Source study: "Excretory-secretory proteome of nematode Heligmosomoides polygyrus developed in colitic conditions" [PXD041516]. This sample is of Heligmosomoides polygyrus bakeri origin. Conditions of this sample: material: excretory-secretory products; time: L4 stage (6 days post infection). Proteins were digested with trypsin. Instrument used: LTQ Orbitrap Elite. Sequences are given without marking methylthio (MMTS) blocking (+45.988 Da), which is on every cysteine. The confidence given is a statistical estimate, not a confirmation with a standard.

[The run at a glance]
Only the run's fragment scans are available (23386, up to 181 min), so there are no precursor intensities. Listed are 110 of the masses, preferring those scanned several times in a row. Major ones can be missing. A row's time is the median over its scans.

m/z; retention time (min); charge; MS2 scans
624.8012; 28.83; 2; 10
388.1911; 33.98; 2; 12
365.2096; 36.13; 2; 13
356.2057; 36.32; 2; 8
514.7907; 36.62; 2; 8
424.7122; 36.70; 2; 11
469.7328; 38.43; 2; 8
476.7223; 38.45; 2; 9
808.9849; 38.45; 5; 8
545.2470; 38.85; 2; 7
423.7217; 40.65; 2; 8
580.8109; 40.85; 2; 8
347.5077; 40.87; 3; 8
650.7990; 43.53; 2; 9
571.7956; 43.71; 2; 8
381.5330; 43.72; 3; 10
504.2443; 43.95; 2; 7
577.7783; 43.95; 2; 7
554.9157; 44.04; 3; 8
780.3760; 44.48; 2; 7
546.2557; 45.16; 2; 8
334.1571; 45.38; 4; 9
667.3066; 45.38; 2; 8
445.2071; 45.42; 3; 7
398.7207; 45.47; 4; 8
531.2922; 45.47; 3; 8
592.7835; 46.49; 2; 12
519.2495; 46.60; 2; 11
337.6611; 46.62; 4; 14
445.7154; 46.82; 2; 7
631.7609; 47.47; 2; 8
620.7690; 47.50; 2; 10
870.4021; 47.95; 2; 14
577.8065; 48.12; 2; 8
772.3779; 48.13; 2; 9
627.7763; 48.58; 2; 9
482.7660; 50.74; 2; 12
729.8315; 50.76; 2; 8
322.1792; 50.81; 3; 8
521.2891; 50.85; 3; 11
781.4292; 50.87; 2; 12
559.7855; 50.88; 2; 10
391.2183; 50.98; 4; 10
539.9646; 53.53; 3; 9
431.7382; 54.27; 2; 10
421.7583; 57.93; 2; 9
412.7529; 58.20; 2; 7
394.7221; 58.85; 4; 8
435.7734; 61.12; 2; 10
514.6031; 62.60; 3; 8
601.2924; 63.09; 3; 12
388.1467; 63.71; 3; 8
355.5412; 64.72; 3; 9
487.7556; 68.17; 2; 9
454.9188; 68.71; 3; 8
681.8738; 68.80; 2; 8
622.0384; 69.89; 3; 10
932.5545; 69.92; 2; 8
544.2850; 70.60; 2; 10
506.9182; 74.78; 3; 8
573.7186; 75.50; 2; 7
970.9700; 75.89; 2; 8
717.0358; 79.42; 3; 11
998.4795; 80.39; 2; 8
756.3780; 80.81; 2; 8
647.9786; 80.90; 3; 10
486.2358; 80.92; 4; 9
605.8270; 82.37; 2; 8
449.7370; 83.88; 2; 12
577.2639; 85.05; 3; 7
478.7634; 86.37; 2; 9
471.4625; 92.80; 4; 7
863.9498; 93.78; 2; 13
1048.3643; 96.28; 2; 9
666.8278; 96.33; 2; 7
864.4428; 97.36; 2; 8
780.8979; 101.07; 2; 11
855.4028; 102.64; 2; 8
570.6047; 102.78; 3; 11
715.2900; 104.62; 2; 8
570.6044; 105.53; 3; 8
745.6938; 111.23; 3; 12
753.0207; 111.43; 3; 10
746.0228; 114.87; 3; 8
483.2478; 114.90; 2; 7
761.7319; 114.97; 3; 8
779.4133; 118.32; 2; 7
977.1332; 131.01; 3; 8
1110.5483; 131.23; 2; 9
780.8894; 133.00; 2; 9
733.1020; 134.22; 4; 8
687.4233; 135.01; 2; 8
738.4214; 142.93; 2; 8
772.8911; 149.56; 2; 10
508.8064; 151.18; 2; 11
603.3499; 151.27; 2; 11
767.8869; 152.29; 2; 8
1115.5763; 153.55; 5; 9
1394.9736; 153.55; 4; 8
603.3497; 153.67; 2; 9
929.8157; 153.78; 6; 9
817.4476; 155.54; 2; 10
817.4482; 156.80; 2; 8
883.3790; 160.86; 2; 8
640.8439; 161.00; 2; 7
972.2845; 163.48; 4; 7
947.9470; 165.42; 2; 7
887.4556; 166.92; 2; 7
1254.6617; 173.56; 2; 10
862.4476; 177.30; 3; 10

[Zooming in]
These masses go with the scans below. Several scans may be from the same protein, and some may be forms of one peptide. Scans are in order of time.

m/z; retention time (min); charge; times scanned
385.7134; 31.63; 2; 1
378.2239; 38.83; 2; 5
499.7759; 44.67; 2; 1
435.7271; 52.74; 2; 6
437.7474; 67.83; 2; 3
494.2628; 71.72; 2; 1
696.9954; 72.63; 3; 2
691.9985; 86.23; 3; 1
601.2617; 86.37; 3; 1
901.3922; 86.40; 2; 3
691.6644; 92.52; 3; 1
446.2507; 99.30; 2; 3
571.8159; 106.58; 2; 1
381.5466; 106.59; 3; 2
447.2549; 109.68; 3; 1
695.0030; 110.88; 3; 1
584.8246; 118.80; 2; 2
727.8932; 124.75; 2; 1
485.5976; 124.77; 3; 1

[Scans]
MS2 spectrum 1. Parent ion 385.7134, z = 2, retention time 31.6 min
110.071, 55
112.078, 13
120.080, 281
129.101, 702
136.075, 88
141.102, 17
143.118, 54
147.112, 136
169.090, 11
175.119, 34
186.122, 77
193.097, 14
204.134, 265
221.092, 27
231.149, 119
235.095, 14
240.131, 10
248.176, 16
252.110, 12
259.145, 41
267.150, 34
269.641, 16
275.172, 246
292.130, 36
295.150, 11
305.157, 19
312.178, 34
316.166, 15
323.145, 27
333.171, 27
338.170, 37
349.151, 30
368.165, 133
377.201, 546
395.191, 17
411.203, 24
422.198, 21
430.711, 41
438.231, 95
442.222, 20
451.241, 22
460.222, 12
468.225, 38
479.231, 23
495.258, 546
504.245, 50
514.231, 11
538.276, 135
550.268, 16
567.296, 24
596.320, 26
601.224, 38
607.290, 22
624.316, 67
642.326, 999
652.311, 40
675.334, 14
Peak assignments:
imm(F)	120.080
y1-H2O	129.101
imm(Y)	136.075
y1	147.112
y2-H2O	186.122
internal GY-CO	193.097
y2	204.134
internal GY	221.092
a2	248.176
b2-NH3	259.145
y3	275.172
internal GYA	292.130
b3-NH3	316.166
internal GYAG	349.151
prec-NH3²⁺	377.201
y4	438.231
b4-NH3	479.231
y5	495.258
b5-NH3	550.268
b5	567.296
a6	596.320
b6-NH3	607.290
b6	624.316
y6	642.326
Peptide: KFGYAGK
How sure: secure, 99%
From: GST N-terminal domain-containing protein (HPBE_LOCUS19798, A0A183GCB3)

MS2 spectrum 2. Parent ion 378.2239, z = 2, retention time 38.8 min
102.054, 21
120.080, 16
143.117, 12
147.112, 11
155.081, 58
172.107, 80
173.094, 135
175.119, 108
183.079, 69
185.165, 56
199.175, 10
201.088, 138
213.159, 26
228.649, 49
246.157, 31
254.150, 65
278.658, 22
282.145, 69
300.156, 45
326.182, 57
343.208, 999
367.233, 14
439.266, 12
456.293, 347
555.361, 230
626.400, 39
Peak assignments:
a1	102.054
a2	173.094
y1	175.119
b2-H2O	183.079
internal VL-CO	185.165
b2	201.088
internal VL	213.159
y4²⁺	228.649
y2	246.157
b3-H2O	282.145
b3	300.156
y3-NH3	326.182
y3	343.208
y4-NH3	439.266
y4	456.293
y5	555.361
y6	626.400
Peptide: EAVLPAR
How sure: secure, 99%
From: GST N-terminal domain-containing protein (HPBE_LOCUS19798, A0A183GCB3)

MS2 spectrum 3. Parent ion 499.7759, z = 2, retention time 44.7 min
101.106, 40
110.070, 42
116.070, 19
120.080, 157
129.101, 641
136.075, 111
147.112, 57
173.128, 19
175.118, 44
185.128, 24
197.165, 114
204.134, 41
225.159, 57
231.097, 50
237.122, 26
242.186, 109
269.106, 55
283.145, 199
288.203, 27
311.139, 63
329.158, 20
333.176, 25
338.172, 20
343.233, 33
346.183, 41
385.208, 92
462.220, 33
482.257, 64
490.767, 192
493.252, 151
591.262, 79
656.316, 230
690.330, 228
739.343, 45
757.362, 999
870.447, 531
Peak assignments:
a1	101.106
imm(F)	120.080
imm(Y)	136.075
y1	175.118
b2-NH3	225.159
b2	242.186
internal YF-CO	283.145
internal YF	311.139
y3-NH3	329.158
b3	343.233
y3	346.183
prec-H2O²⁺	490.767
y4	493.252
y5	656.316
y6	757.362
y7	870.447
Peptide: KLTYFNGR
How sure: secure, 99%
From: GST N-terminal domain-containing protein (HPBE_LOCUS19798, A0A183GCB3)

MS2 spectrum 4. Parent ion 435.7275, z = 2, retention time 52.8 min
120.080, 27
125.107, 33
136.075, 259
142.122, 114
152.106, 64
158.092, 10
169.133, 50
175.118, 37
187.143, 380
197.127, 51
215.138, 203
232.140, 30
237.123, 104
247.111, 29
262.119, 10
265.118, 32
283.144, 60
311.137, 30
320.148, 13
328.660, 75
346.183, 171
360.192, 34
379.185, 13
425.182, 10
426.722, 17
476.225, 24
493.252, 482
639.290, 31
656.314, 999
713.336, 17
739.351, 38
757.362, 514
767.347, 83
Compared with scan 3, this peptide measures about 128.10 Da lighter. Recurring here: that scan's y1, y3, y4, y5 and y6. Moved by the same mass: scan 3's b3 to 215.138 (b2 here).
Peak assignments:
imm(F)	120.080
imm(Y)	136.075
y1-NH3	158.092
y1	175.118
a2	187.143
b2-H2O	197.127
b2	215.138
y2	232.140
internal TY-CO	237.123
internal FN	262.119
internal TY	265.118
internal YF-CO	283.144
internal YF	311.137
y5-NH3²⁺	320.148
y5²⁺	328.660
y3	346.183
b3-H2O	360.192
y6²⁺	379.185
internal YFN	425.182
prec-H2O²⁺	426.722
y4-NH3	476.225
y4	493.252
y5-NH3	639.290
y5	656.314
y6-H2O	739.351
y6	757.362
Peptide: LTYFNGR
How sure: secure, 99%
From: GST N-terminal domain-containing protein (HPBE_LOCUS19798, A0A183GCB3)

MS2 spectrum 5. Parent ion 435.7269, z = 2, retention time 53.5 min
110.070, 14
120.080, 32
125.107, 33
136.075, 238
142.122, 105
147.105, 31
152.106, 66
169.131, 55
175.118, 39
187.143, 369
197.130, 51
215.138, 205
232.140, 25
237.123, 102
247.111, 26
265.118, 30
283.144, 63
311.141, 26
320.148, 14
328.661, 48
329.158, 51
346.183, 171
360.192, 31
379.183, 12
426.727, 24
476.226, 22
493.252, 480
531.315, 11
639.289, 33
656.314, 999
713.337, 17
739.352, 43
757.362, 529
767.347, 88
Same precursor as scan 4. Recurring here: scan 4's y1, y2, y3, y4, y5, y5²⁺, y6 and y6²⁺.
Peak assignments:
imm(F)	120.080
imm(Y)	136.075
y1	175.118
a2	187.143
b2-H2O	197.130
b2	215.138
y2	232.140
internal TY-CO	237.123
internal TY	265.118
internal YF-CO	283.144
internal YF	311.141
y5-NH3²⁺	320.148
y5²⁺	328.661
y3-NH3	329.158
y3	346.183
b3-H2O	360.192
y6²⁺	379.183
y4-NH3	476.226
y4	493.252
y5-NH3	639.289
y5	656.314
y6-H2O	739.352
y6	757.362
Peptide: LTYFNGR
How sure: secure, 99%
From: GST N-terminal domain-containing protein (HPBE_LOCUS19798, A0A183GCB3)

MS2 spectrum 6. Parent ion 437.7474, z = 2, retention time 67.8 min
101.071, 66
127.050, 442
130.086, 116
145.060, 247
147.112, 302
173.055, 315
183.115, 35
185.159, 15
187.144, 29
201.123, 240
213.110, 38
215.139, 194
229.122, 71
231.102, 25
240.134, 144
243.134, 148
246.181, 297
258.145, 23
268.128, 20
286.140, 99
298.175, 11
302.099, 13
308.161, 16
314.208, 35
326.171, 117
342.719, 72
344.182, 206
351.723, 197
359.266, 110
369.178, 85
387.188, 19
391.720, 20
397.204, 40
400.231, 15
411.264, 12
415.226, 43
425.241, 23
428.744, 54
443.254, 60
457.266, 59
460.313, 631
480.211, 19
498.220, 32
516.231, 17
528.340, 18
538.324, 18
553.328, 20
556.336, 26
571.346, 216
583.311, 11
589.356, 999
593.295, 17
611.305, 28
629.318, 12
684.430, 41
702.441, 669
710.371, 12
Peak assignments:
y1-NH3	130.086
a2	145.060
y1	147.112
b2	173.055
internal TL-CO	187.144
internal TL	215.139
internal LE	243.134
y2	246.181
a3	258.145
b3-H2O	268.128
b3	286.140
internal TLV	314.208
internal LET-H2O	326.171
y6-H2O²⁺	342.719
internal LET	344.182
y6²⁺	351.723
y3	359.266
y7-H2O²⁺	400.231
prec-H2O²⁺	428.744
internal ETLV	443.254
internal LETL	457.266
y4	460.313
b5-H2O	498.220
b5	516.231
y5-H2O	571.346
y5	589.356
b6-H2O	611.305
b6	629.318
y6-H2O	684.430
y6	702.441
b7-H2O	710.371
Peptide: GDLETLVK
How sure: secure, 99%
From: GST N-terminal domain-containing protein (HPBE_LOCUS19798, A0A183GCB3)

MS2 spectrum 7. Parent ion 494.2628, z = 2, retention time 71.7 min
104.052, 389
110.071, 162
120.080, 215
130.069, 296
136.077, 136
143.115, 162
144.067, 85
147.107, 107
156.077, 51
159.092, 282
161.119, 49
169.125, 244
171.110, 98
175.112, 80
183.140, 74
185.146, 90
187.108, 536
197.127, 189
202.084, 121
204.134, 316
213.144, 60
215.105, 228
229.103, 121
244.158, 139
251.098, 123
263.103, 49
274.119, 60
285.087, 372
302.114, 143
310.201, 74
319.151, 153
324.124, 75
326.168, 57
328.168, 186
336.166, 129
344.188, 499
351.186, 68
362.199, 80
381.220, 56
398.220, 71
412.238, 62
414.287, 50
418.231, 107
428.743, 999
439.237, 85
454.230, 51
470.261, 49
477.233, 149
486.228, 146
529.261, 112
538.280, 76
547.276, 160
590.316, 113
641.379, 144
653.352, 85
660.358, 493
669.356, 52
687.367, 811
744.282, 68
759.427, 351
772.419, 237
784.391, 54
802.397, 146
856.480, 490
Peak assignments:
imm(M)	104.052
y2-NH3	187.108
y2	204.134
b2	229.103
b3	328.168
y4	418.231
y8²⁺	428.743
y5-H2O	529.261
y5	547.276
internal PVLEVD	653.352
y6	660.358
b6	669.356
y7	759.427
b7	784.391
y8	856.480
Peptide: MPVLEVDGK
How sure: secure, 99%
From: GST N-terminal domain-containing protein (HPBE_LOCUS19798, A0A183GCB3)

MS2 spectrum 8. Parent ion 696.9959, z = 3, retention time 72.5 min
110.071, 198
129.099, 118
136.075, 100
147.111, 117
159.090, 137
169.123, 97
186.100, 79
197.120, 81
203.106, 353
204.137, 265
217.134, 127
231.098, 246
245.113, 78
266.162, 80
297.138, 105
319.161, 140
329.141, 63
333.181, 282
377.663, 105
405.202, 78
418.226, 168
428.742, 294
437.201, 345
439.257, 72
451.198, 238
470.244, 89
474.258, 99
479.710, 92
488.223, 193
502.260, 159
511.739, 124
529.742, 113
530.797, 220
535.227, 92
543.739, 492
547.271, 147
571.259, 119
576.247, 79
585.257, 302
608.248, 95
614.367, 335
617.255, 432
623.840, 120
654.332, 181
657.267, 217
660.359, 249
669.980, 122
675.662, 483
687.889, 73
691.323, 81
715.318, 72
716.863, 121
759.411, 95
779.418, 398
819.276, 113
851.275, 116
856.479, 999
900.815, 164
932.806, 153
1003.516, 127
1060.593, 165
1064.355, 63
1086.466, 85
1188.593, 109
Compared with scan 7, the neutral mass is about 1101.45 Da heavier. Shared peaks include scan 7's y2, y4, y5, y6, y8 and y8²⁺.
Peak assignments:
imm(H)	110.071
y1	147.111
y2	204.137
b2	266.162
y3	319.161
b5²⁺	329.141
b6²⁺	377.663
y4	418.226
y8²⁺	428.742
internal PVLE	439.257
b7²⁺	451.198
b8²⁺	479.710
y9²⁺	502.260
b9-NH3²⁺	535.227
b9²⁺	543.739
y5	547.271
b10-H2O²⁺	608.248
b10²⁺	617.255
b5	657.267
y6	660.359
prec-CH4SO³⁺	675.662
prec-NH3³⁺	691.323
b12²⁺	715.318
y13²⁺	716.863
y8	856.479
y9	1003.516
b9	1086.466
y11	1188.593
Peptide: HKDEM[Oxidation]PFGQM[Oxidation]PVLEVDGK
How sure: secure, 99%
From: GST N-terminal domain-containing protein (HPBE_LOCUS19798, A0A183GCB3)

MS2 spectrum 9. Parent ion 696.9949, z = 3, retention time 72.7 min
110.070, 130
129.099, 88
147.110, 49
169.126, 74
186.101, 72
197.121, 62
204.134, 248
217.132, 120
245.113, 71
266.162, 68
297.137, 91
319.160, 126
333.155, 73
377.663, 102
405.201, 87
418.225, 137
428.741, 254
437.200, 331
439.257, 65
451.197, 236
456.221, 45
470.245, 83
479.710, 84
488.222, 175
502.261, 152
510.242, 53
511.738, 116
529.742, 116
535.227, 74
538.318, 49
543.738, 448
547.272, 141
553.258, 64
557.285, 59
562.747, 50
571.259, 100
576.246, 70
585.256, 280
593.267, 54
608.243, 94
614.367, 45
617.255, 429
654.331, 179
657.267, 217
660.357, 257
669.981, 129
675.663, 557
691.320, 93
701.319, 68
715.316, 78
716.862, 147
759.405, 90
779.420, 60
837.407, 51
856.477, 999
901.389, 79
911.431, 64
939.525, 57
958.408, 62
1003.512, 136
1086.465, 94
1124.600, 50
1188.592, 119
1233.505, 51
The same precursor as scan 8 and at about the same time. The peaks in common include scan 8's y5, y6, y8, y8²⁺, y9, y9²⁺, y11 and y13²⁺.
Peak assignments:
imm(H)	110.070
y2	204.134
b2	266.162
y3	319.160
internal FGQ	333.155
b6²⁺	377.663
y4	418.225
y8²⁺	428.741
internal PVLE	439.257
b7²⁺	451.197
b8²⁺	479.710
y9²⁺	502.261
b9-NH3²⁺	535.227
b9²⁺	543.738
y5	547.272
y10-H2O²⁺	557.285
b5-CH4SO	593.267
b10-H2O²⁺	608.243
b10²⁺	617.255
b5	657.267
y6	660.357
prec-CH4SO³⁺	675.663
prec-NH3³⁺	691.320
b12²⁺	715.316
y13²⁺	716.862
y8	856.477
b7	901.389
b8	958.408
y9	1003.512
b9	1086.465
y11-CH4SO	1124.600
y11	1188.592
b10	1233.505
Peptide: HKDEM[Oxidation]PFGQM[Oxidation]PVLEVDGK
How sure: secure, 99%
From: GST N-terminal domain-containing protein (HPBE_LOCUS19798, A0A183GCB3)

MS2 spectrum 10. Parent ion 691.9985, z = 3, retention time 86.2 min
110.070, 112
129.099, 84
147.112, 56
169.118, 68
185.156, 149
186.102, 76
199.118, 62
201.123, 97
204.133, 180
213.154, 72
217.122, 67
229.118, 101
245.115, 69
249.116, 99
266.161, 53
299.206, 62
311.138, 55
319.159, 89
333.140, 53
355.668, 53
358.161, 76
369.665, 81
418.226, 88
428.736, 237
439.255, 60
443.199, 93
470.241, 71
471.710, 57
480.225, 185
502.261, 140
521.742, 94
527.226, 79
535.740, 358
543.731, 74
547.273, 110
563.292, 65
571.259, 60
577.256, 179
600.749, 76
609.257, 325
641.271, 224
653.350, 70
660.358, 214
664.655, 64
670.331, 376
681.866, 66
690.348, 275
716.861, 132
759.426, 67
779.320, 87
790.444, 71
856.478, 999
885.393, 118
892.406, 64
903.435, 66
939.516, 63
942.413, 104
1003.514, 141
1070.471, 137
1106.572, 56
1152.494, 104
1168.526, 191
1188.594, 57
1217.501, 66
Peak assignments:
imm(H)	110.070
y1	147.112
internal EV-CO	201.123
y2	204.133
internal EV	229.118
b2	266.161
y3	319.159
b6²⁺	369.665
y4	418.226
internal PVLE	439.255
b7²⁺	443.199
b8²⁺	471.710
y9²⁺	502.261
b9-NH3²⁺	527.226
b9²⁺	535.740
y5	547.273
b10-NH3²⁺	600.749
b10²⁺	609.257
b5	641.271
internal PVLEVD	653.350
y6	660.358
prec-CH4SO³⁺	670.331
y13²⁺	716.861
y7	759.426
y8	856.478
b7	885.393
y9-CH4SO	939.516
b8	942.413
y9	1003.514
b9	1070.471
y11	1188.594
b10	1217.501
Peptide: HKDEMPFGQM[Oxidation]PVLEVDGK at M+1
How sure: secure, 99%
From: GST N-terminal domain-containing protein (HPBE_LOCUS19798, A0A183GCB3)

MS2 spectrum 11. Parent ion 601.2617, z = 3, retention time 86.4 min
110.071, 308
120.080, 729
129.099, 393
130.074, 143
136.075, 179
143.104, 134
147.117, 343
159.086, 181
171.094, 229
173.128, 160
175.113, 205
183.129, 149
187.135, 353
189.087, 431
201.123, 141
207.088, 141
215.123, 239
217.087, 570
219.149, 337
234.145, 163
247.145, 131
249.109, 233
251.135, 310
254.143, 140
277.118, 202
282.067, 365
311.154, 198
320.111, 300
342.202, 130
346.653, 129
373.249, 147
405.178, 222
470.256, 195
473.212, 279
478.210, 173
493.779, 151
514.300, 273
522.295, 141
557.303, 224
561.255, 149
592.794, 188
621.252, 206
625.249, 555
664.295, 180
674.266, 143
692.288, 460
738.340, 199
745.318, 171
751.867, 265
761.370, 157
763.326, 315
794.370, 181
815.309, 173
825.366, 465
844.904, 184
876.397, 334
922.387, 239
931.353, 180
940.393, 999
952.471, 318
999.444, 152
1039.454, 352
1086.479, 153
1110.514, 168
Peak assignments:
imm(F)	120.080
a2	189.087
y2	234.145
internal FEQ	405.178
y4	478.210
y5-CH4SO	561.255
b5	621.252
y5	625.249
a6	664.295
b6	692.288
y6	738.340
b7-H2O	745.318
y7-CH4SO	761.370
b7	763.326
y7	825.366
y8-CH4SO	876.397
y8-H2O	922.387
y8	940.393
y9	1039.454
Peptide: SEFEQAAVDSIM[Oxidation]DESK
How sure: secure, 99%
From: GST N-terminal domain-containing protein (HPBE_LOCUS19798, A0A183GCB3)

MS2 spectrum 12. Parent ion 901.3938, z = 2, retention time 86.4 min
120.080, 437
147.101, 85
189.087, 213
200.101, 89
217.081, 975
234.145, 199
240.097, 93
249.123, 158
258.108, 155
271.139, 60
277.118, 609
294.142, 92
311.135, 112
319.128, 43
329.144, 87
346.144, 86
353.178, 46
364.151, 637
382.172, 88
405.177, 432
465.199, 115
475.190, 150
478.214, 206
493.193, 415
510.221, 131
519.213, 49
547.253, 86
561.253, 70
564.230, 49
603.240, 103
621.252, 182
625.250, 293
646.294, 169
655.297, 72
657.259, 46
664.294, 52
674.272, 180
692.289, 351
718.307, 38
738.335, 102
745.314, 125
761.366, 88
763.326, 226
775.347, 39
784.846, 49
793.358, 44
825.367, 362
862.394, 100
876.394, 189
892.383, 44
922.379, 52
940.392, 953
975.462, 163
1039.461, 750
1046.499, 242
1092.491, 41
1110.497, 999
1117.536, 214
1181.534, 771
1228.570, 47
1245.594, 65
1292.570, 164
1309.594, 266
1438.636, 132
Same neutral mass as scan 11, in a different charge state and at about the same time. Shared peaks include that scan's b7, y2, y4, y5, y6, y7, y8 and y9.
Peak assignments:
imm(F)	120.080
a2	189.087
internal QA	200.101
b2	217.081
y2	234.145
internal EQ-H2O	240.097
internal EF-CO	249.123
internal EQ	258.108
internal QAA	271.139
internal EF	277.118
internal EQA-H2O	311.135
internal EQA	329.144
b3-H2O	346.144
b3	364.151
internal FEQ	405.177
a4	465.199
y4	478.214
b4	493.193
y5-CH4SO	561.253
b5-H2O	603.240
b5	621.252
y5	625.250
y12-H2O²⁺	646.294
y12²⁺	655.297
a6	664.294
b6-H2O	674.272
b6	692.289
y6	738.335
b7-H2O	745.314
y7-CH4SO	761.366
b7	763.326
y14-NH3²⁺	784.846
y14²⁺	793.358
y7	825.367
b8	862.394
y8-CH4SO	876.394
prec-H2O²⁺	892.383
y8-H2O	922.379
y8	940.392
y9-CH4SO	975.462
y9	1039.461
y10-CH4SO	1046.499
y10-H2O	1092.491
y10	1110.497
y11-CH4SO	1117.536
y11	1181.534
y12-CH4SO	1245.594
y12-NH3	1292.570
y12	1309.594
y13	1438.636
Peptide: SEFEQAAVDSIM[Oxidation]DESK
How sure: secure, 99%
From: GST N-terminal domain-containing protein (HPBE_LOCUS19798, A0A183GCB3)

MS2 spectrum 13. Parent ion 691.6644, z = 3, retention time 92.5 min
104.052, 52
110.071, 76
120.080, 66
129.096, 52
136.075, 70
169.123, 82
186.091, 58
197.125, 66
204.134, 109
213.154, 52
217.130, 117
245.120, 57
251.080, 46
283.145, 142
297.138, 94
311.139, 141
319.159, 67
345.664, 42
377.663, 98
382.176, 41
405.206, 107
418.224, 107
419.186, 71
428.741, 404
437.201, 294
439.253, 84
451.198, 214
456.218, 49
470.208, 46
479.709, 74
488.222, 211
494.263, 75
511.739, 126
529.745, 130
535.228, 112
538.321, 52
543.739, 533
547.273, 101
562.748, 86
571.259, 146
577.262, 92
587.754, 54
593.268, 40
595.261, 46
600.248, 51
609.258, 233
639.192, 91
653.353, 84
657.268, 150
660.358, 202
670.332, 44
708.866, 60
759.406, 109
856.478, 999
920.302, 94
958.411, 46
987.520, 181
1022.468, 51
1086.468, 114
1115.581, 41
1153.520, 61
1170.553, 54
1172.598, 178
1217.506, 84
Against scan 9, this peptide measures about 15.99 Da lighter. The peaks in common include scan 9's b9, b9²⁺, y2, y3, y5, y6, y8 and y8²⁺. Shifted by that mass, divided by the ion's charge: scan 9's b10 to 1217.506, b10²⁺ to 609.258, y9 to 987.520, y9²⁺ to 494.263, y11 to 1172.598.
Peak assignments:
imm(M)	104.052
imm(H)	110.071
imm(F)	120.080
y2	204.134
y3	319.159
b6²⁺	377.663
y8²⁺	428.741
internal PVLE	439.253
b7²⁺	451.198
b8²⁺	479.709
y9²⁺	494.263
b9-NH3²⁺	535.228
internal PVLEV	538.321
b9²⁺	543.739
y5	547.273
b5-CH4SO	593.268
b10-H2O²⁺	600.248
b10²⁺	609.258
internal PVLEVD	653.353
b5	657.268
y6	660.358
prec-CH4SO³⁺	670.332
y13²⁺	708.866
y8	856.478
b8	958.411
y9	987.520
b9-CH4SO	1022.468
b9	1086.468
y10	1115.581
y11	1172.598
b10	1217.506
Peptide: HKDEM[Oxidation]PFGQMPVLEVDGK
How sure: secure, 99%
From: GST N-terminal domain-containing protein (HPBE_LOCUS19798, A0A183GCB3)

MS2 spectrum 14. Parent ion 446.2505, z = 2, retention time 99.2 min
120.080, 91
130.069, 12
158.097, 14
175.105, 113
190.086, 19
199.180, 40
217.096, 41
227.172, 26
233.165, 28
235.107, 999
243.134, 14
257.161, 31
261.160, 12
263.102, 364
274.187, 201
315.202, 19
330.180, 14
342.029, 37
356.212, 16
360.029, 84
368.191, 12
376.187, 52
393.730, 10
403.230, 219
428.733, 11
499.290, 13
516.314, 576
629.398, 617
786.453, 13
Peak assignments:
imm(F)	120.080
internal FL-CO	233.165
a2	235.107
internal LE	243.134
y2-NH3	257.161
internal FL	261.160
b2	263.102
y2	274.187
y5²⁺	315.202
b3	376.187
y3	403.230
y4-NH3	499.290
y4	516.314
y5	629.398
Peptide: DFLLEVR
How sure: probable, 95%
From: GST N-terminal domain-containing protein (HPBE_LOCUS19798, A0A183GCB3)

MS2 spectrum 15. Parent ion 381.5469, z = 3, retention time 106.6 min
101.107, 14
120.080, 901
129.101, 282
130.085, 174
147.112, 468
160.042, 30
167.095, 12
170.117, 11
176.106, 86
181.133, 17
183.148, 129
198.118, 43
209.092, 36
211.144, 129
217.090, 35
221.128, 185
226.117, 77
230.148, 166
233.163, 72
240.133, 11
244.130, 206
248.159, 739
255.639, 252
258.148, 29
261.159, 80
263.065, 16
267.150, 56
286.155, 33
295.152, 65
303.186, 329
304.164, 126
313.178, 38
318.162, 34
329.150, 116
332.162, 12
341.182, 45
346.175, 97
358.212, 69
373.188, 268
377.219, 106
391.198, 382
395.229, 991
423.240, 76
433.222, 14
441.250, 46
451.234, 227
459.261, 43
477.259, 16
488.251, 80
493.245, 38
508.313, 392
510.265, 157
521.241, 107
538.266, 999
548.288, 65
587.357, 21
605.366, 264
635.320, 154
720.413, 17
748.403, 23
Peak assignments:
imm(K)	101.107
imm(F)	120.080
y1-H2O	129.101
y1-NH3	130.085
y1	147.112
internal PL-CO	183.148
y3²⁺	198.118
internal PL	211.144
b2-H2O	226.117
y2-H2O	230.148
internal LF-CO	233.163
b2	244.130
y2	248.159
internal LF	261.159
y5²⁺	303.186
b5²⁺	318.162
internal FPL	358.212
b3-H2O	373.188
y3-H2O	377.219
b3	391.198
y3	395.229
internal KFF	423.240
y7-H2O²⁺	441.250
internal PLFT	459.261
y4	508.313
b4-NH3	521.241
b4	538.266
y5-H2O	587.357
y5	605.366
b5	635.320
a6	720.413
b6	748.403
Peptide: DKFFPLFTK
How sure: secure, 99%
From: GST N-terminal domain-containing protein (HPBE_LOCUS19798, A0A183GCB3)

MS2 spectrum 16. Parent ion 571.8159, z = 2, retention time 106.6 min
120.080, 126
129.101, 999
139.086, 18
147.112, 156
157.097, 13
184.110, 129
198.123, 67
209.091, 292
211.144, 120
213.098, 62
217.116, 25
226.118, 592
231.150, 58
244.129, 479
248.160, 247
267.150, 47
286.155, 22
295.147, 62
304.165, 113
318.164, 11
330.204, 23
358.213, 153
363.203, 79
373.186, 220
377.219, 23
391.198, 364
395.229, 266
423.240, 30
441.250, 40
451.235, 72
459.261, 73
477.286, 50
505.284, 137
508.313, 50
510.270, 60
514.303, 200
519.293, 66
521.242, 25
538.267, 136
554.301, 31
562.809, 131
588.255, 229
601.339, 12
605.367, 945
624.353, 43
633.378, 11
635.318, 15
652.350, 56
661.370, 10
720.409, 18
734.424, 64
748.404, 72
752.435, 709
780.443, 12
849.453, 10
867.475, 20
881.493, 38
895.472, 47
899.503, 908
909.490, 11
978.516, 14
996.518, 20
The same neutral mass as scan 15, in a different charge state and at about the same time. Recurring here: scan 15's b5, b5²⁺, b6, y1, y2, y3, y4 and y5.
Peak assignments:
imm(F)	120.080
y1-H2O	129.101
y1	147.112
internal PL	211.144
b2-H2O	226.118
b2	244.129
y2	248.160
internal FF-CO	267.150
internal FF	295.147
b5²⁺	318.164
internal FPL	358.213
a3	363.203
b3-H2O	373.186
y3-H2O	377.219
b3	391.198
y3	395.229
internal KFF	423.240
y7-H2O²⁺	441.250
internal PLFT	459.261
internal FFPL	505.284
y4	508.313
a4	510.270
y8²⁺	514.303
b4-NH3	521.242
b4	538.267
prec-H2O²⁺	562.809
y5	605.367
b5	635.318
a6	720.409
y6-H2O	734.424
b6	748.404
y6	752.435
a7	867.475
y7-H2O	881.493
b7	895.472
y7	899.503
b8-H2O	978.516
b8	996.518
Peptide: DKFFPLFTK
How sure: secure, 99%
From: GST N-terminal domain-containing protein (HPBE_LOCUS19798, A0A183GCB3)

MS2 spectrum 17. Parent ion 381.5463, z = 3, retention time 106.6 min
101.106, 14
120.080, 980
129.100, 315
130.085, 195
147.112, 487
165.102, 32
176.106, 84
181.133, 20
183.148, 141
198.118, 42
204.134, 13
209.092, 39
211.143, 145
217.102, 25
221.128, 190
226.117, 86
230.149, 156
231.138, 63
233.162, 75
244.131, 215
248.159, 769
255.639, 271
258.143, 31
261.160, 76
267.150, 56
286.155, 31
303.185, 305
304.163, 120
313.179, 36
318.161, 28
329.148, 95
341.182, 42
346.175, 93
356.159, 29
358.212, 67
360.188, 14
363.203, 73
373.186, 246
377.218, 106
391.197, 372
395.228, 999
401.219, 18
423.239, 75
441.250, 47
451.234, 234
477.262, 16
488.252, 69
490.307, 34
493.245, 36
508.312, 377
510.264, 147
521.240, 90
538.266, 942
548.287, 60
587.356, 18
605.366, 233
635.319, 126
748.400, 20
The same neutral mass as scan 16, in a different charge state and at about the same time. Shared peaks include scan 16's b5, b5²⁺, b6, y1, y2, y3, y4 and y5.
Peak assignments:
imm(K)	101.106
imm(F)	120.080
y1-H2O	129.100
y1-NH3	130.085
y1	147.112
internal PL-CO	183.148
y3²⁺	198.118
internal PL	211.143
b2-H2O	226.117
y2-H2O	230.149
b2	244.131
y2	248.159
internal LF	261.160
y5²⁺	303.185
b5²⁺	318.161
internal FPL	358.212
a3	363.203
b3-H2O	373.186
y3-H2O	377.218
b3	391.197
y3	395.228
internal KFF	423.239
y7-H2O²⁺	441.250
y4-H2O	490.307
y4	508.312
b4-NH3	521.240
b4	538.266
y5-H2O	587.356
y5	605.366
b5	635.319
b6	748.400
Peptide: DKFFPLFTK
How sure: secure, 99%
From: GST N-terminal domain-containing protein (HPBE_LOCUS19798, A0A183GCB3)

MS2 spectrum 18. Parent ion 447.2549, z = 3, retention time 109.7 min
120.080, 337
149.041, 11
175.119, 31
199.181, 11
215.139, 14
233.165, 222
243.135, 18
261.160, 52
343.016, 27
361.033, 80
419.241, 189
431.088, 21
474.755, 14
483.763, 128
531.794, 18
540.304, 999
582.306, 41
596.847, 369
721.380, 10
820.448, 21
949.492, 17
Peak assignments:
imm(F)	120.080
y1	175.119
internal LE-CO	215.139
a2	233.165
internal LE	243.135
b2	261.160
y6²⁺	419.241
y7-H2O²⁺	474.755
y7²⁺	483.763
y8-NH3²⁺	531.794
y8²⁺	540.304
y4	582.306
y9²⁺	596.847
y5-NH3	721.380
y6-NH3	820.448
y7-NH3	949.492
Peptide: FLLEVRPYFR
How sure: secure, 99%
From: GST N-terminal domain-containing protein (HPBE_LOCUS19798, A0A183GCB3)

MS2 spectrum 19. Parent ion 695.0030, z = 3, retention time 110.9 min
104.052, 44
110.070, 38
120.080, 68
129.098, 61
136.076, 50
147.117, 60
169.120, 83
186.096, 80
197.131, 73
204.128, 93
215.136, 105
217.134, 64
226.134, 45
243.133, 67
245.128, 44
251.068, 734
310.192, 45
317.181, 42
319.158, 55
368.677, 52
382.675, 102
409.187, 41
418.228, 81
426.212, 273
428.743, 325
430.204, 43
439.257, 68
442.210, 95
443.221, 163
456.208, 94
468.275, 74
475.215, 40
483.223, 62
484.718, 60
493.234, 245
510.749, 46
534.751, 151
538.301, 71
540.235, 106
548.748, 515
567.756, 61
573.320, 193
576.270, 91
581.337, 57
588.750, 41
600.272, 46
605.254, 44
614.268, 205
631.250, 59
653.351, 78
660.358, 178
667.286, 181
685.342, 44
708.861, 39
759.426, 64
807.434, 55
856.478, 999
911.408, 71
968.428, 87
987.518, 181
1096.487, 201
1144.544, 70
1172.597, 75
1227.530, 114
Compared with scan 9, this peptide measures about 5.98 Da lighter. Recurring here: that scan's y3, y4, y6, y8 and y8²⁺. Moved by the same mass, divided by the ion's charge: that scan's b10 to 1227.530, b10²⁺ to 614.268.
Peak assignments:
imm(M)	104.052
imm(H)	110.070
imm(F)	120.080
internal PF-CO	217.134
internal LE	243.133
internal PF	245.128
y3	319.158
b6²⁺	382.675
y4	418.228
y8²⁺	428.743
internal PVLE	439.257
b7²⁺	456.208
b8²⁺	484.718
b9-NH3²⁺	540.235
b9²⁺	548.748
b10²⁺	614.268
internal PVLEVD	653.351
y6	660.358
b5	667.286
y13²⁺	708.861
y7	759.426
y8	856.478
b7	911.408
b8	968.428
y9	987.518
b9	1096.487
y11	1172.597
b10	1227.530
Peptide: [Delta:H(2)C(2)]-HKDEMPFGQMPVLEVDGK
How sure: favoured, 70%
From: GST N-terminal domain-containing protein (HPBE_LOCUS19798, A0A183GCB3), if the peptide is right

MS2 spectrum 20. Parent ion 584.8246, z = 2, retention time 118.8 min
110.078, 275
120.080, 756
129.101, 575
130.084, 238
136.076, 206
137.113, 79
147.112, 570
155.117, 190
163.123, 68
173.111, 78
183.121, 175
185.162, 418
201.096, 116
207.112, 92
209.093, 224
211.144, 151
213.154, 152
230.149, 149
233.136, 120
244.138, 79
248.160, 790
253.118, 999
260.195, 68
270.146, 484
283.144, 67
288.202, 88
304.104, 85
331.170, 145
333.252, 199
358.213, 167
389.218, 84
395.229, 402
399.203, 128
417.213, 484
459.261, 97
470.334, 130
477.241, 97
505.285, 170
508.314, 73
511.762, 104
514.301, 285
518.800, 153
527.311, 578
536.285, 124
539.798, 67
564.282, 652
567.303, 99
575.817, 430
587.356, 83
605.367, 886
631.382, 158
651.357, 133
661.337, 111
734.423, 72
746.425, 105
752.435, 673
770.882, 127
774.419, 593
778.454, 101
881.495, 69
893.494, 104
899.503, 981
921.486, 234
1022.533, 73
Against scan 15, the neutral mass is about 26.02 Da heavier. Recurring here: scan 15's y1, y2, y3, y4 and y5. Shifted by that mass, divided by the ion's charge: that scan's b2 to 270.146, b3 to 417.213, b4 to 564.282, b5 to 661.337, b5²⁺ to 331.170.
Peak assignments:
imm(F)	120.080
y1-H2O	129.101
y1-NH3	130.084
y1	147.112
internal PL	211.144
y2-H2O	230.149
y2	248.160
b2-NH3	253.118
b2	270.146
b5²⁺	331.170
internal FPL	358.213
a3	389.218
y3	395.229
b3-H2O	399.203
b3	417.213
internal PLFT	459.261
internal FFPL	505.285
y4	508.314
y8²⁺	514.301
a4	536.285
b4	564.282
prec-H2O²⁺	575.817
y5-H2O	587.356
y5	605.367
b5	661.337
y6-H2O	734.423
a6	746.425
y6	752.435
b6	774.419
y7-H2O	881.495
a7	893.494
y7	899.503
b7	921.486
b8	1022.533
Peptide: [Delta:H(2)C(2)]-DKFFPLFTK
How sure: probable, 90%
From: GST N-terminal domain-containing protein (HPBE_LOCUS19798, A0A183GCB3)

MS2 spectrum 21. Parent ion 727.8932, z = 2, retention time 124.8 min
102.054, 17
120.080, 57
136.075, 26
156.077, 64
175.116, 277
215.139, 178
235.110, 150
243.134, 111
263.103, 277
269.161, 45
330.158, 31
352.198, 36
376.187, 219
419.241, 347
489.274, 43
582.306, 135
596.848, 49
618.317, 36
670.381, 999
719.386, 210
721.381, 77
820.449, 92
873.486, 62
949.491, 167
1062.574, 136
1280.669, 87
Compared with scan 18, the neutral mass is about 115.03 Da heavier. Recurring here: scan 18's y4, y6²⁺ and y9²⁺. Shifted by that mass: scan 18's b2 to 376.187 (b3 here).
Peak assignments:
imm(E)	102.054
imm(F)	120.080
imm(Y)	136.075
internal LE-CO	215.139
a2	235.110
internal LE	243.134
b2	263.103
b3	376.187
y6²⁺	419.241
b4	489.274
y4	582.306
y9²⁺	596.848
b5	618.317
y10²⁺	670.381
prec-NH3²⁺	719.386
y5-NH3	721.381
y6-NH3	820.449
b7	873.486
y7-NH3	949.491
y8-NH3	1062.574
b10	1280.669
Peptide: DFLLEVRPYFR
How sure: secure, 99%
From: GST N-terminal domain-containing protein (HPBE_LOCUS19798, A0A183GCB3)

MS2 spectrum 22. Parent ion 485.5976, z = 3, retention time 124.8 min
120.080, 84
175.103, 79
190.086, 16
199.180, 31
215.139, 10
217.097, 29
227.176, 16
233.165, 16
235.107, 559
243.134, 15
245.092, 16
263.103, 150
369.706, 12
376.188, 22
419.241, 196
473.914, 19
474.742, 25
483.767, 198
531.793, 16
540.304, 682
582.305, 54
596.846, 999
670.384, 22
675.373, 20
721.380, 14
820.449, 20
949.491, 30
Same neutral mass as scan 21, at another charge and at about the same time. Shared peaks include scan 21's b2, b3, y4, y6²⁺, y9²⁺ and y10²⁺.
Peak assignments:
imm(F)	120.080
internal LL-CO	199.180
internal LE-CO	215.139
internal LL	227.176
a2	235.107
internal LE	243.134
b2-H2O	245.092
b2	263.103
y5²⁺	369.706
b3	376.188
y6²⁺	419.241
y7²⁺	483.767
y8-NH3²⁺	531.793
y8²⁺	540.304
y4	582.305
y9²⁺	596.846
y10²⁺	670.384
y5-NH3	721.380
y6-NH3	820.449
y7-NH3	949.491
Peptide: DFLLEVRPYFR
How sure: secure, 99%
From: GST N-terminal domain-containing protein (HPBE_LOCUS19798, A0A183GCB3)

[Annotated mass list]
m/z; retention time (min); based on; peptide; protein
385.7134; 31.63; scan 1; KFGYAGK; GST N-terminal domain-containing protein (A0A183GCB3)
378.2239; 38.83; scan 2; EAVLPAR; GST N-terminal domain-containing protein (A0A183GCB3)
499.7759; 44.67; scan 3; KLTYFNGR; GST N-terminal domain-containing protein (A0A183GCB3)
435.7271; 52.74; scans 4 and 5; LTYFNGR; GST N-terminal domain-containing protein (A0A183GCB3)
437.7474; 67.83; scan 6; GDLETLVK; GST N-terminal domain-containing protein (A0A183GCB3)
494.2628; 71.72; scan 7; MPVLEVDGK; GST N-terminal domain-containing protein (A0A183GCB3)
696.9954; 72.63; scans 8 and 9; HKDEM[Oxidation]PFGQM[Oxidation]PVLEVDGK; GST N-terminal domain-containing protein (A0A183GCB3)
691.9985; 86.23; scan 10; HKDEMPFGQM[Oxidation]PVLEVDGK at M+1; GST N-terminal domain-containing protein (A0A183GCB3)
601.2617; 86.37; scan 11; SEFEQAAVDSIM[Oxidation]DESK; GST N-terminal domain-containing protein (A0A183GCB3)
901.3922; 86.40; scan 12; SEFEQAAVDSIM[Oxidation]DESK; GST N-terminal domain-containing protein (A0A183GCB3)
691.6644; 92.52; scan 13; HKDEM[Oxidation]PFGQMPVLEVDGK; GST N-terminal domain-containing protein (A0A183GCB3)
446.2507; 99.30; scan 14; DFLLEVR; GST N-terminal domain-containing protein (A0A183GCB3)
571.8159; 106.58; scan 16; DKFFPLFTK; GST N-terminal domain-containing protein (A0A183GCB3)
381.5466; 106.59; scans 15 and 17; DKFFPLFTK; GST N-terminal domain-containing protein (A0A183GCB3)
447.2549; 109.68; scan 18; FLLEVRPYFR; GST N-terminal domain-containing protein (A0A183GCB3)
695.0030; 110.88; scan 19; [Delta:H(2)C(2)]-HKDEMPFGQMPVLEVDGK (uncertain); GST N-terminal domain-containing protein (A0A183GCB3), if the peptide is right
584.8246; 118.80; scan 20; [Delta:H(2)C(2)]-DKFFPLFTK; GST N-terminal domain-containing protein (A0A183GCB3)
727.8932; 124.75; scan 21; DFLLEVRPYFR; GST N-terminal domain-containing protein (A0A183GCB3)
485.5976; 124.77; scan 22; DFLLEVRPYFR; GST N-terminal domain-containing protein (A0A183GCB3)

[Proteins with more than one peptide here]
- Scans 1, 2, 3, 4, 5, 6, 7, 8, 9, 10, 11, 12, 13, 14, 15, 16, 17, 18, 20, 21 and 22: 12 peptides of GST N-terminal domain-containing protein (HPBE_LOCUS19798, A0A183GCB3). These scans cover residues 5-12, 47-64, 79-112 and 120-143 of its 184 residues. Scan 19 may belong here too.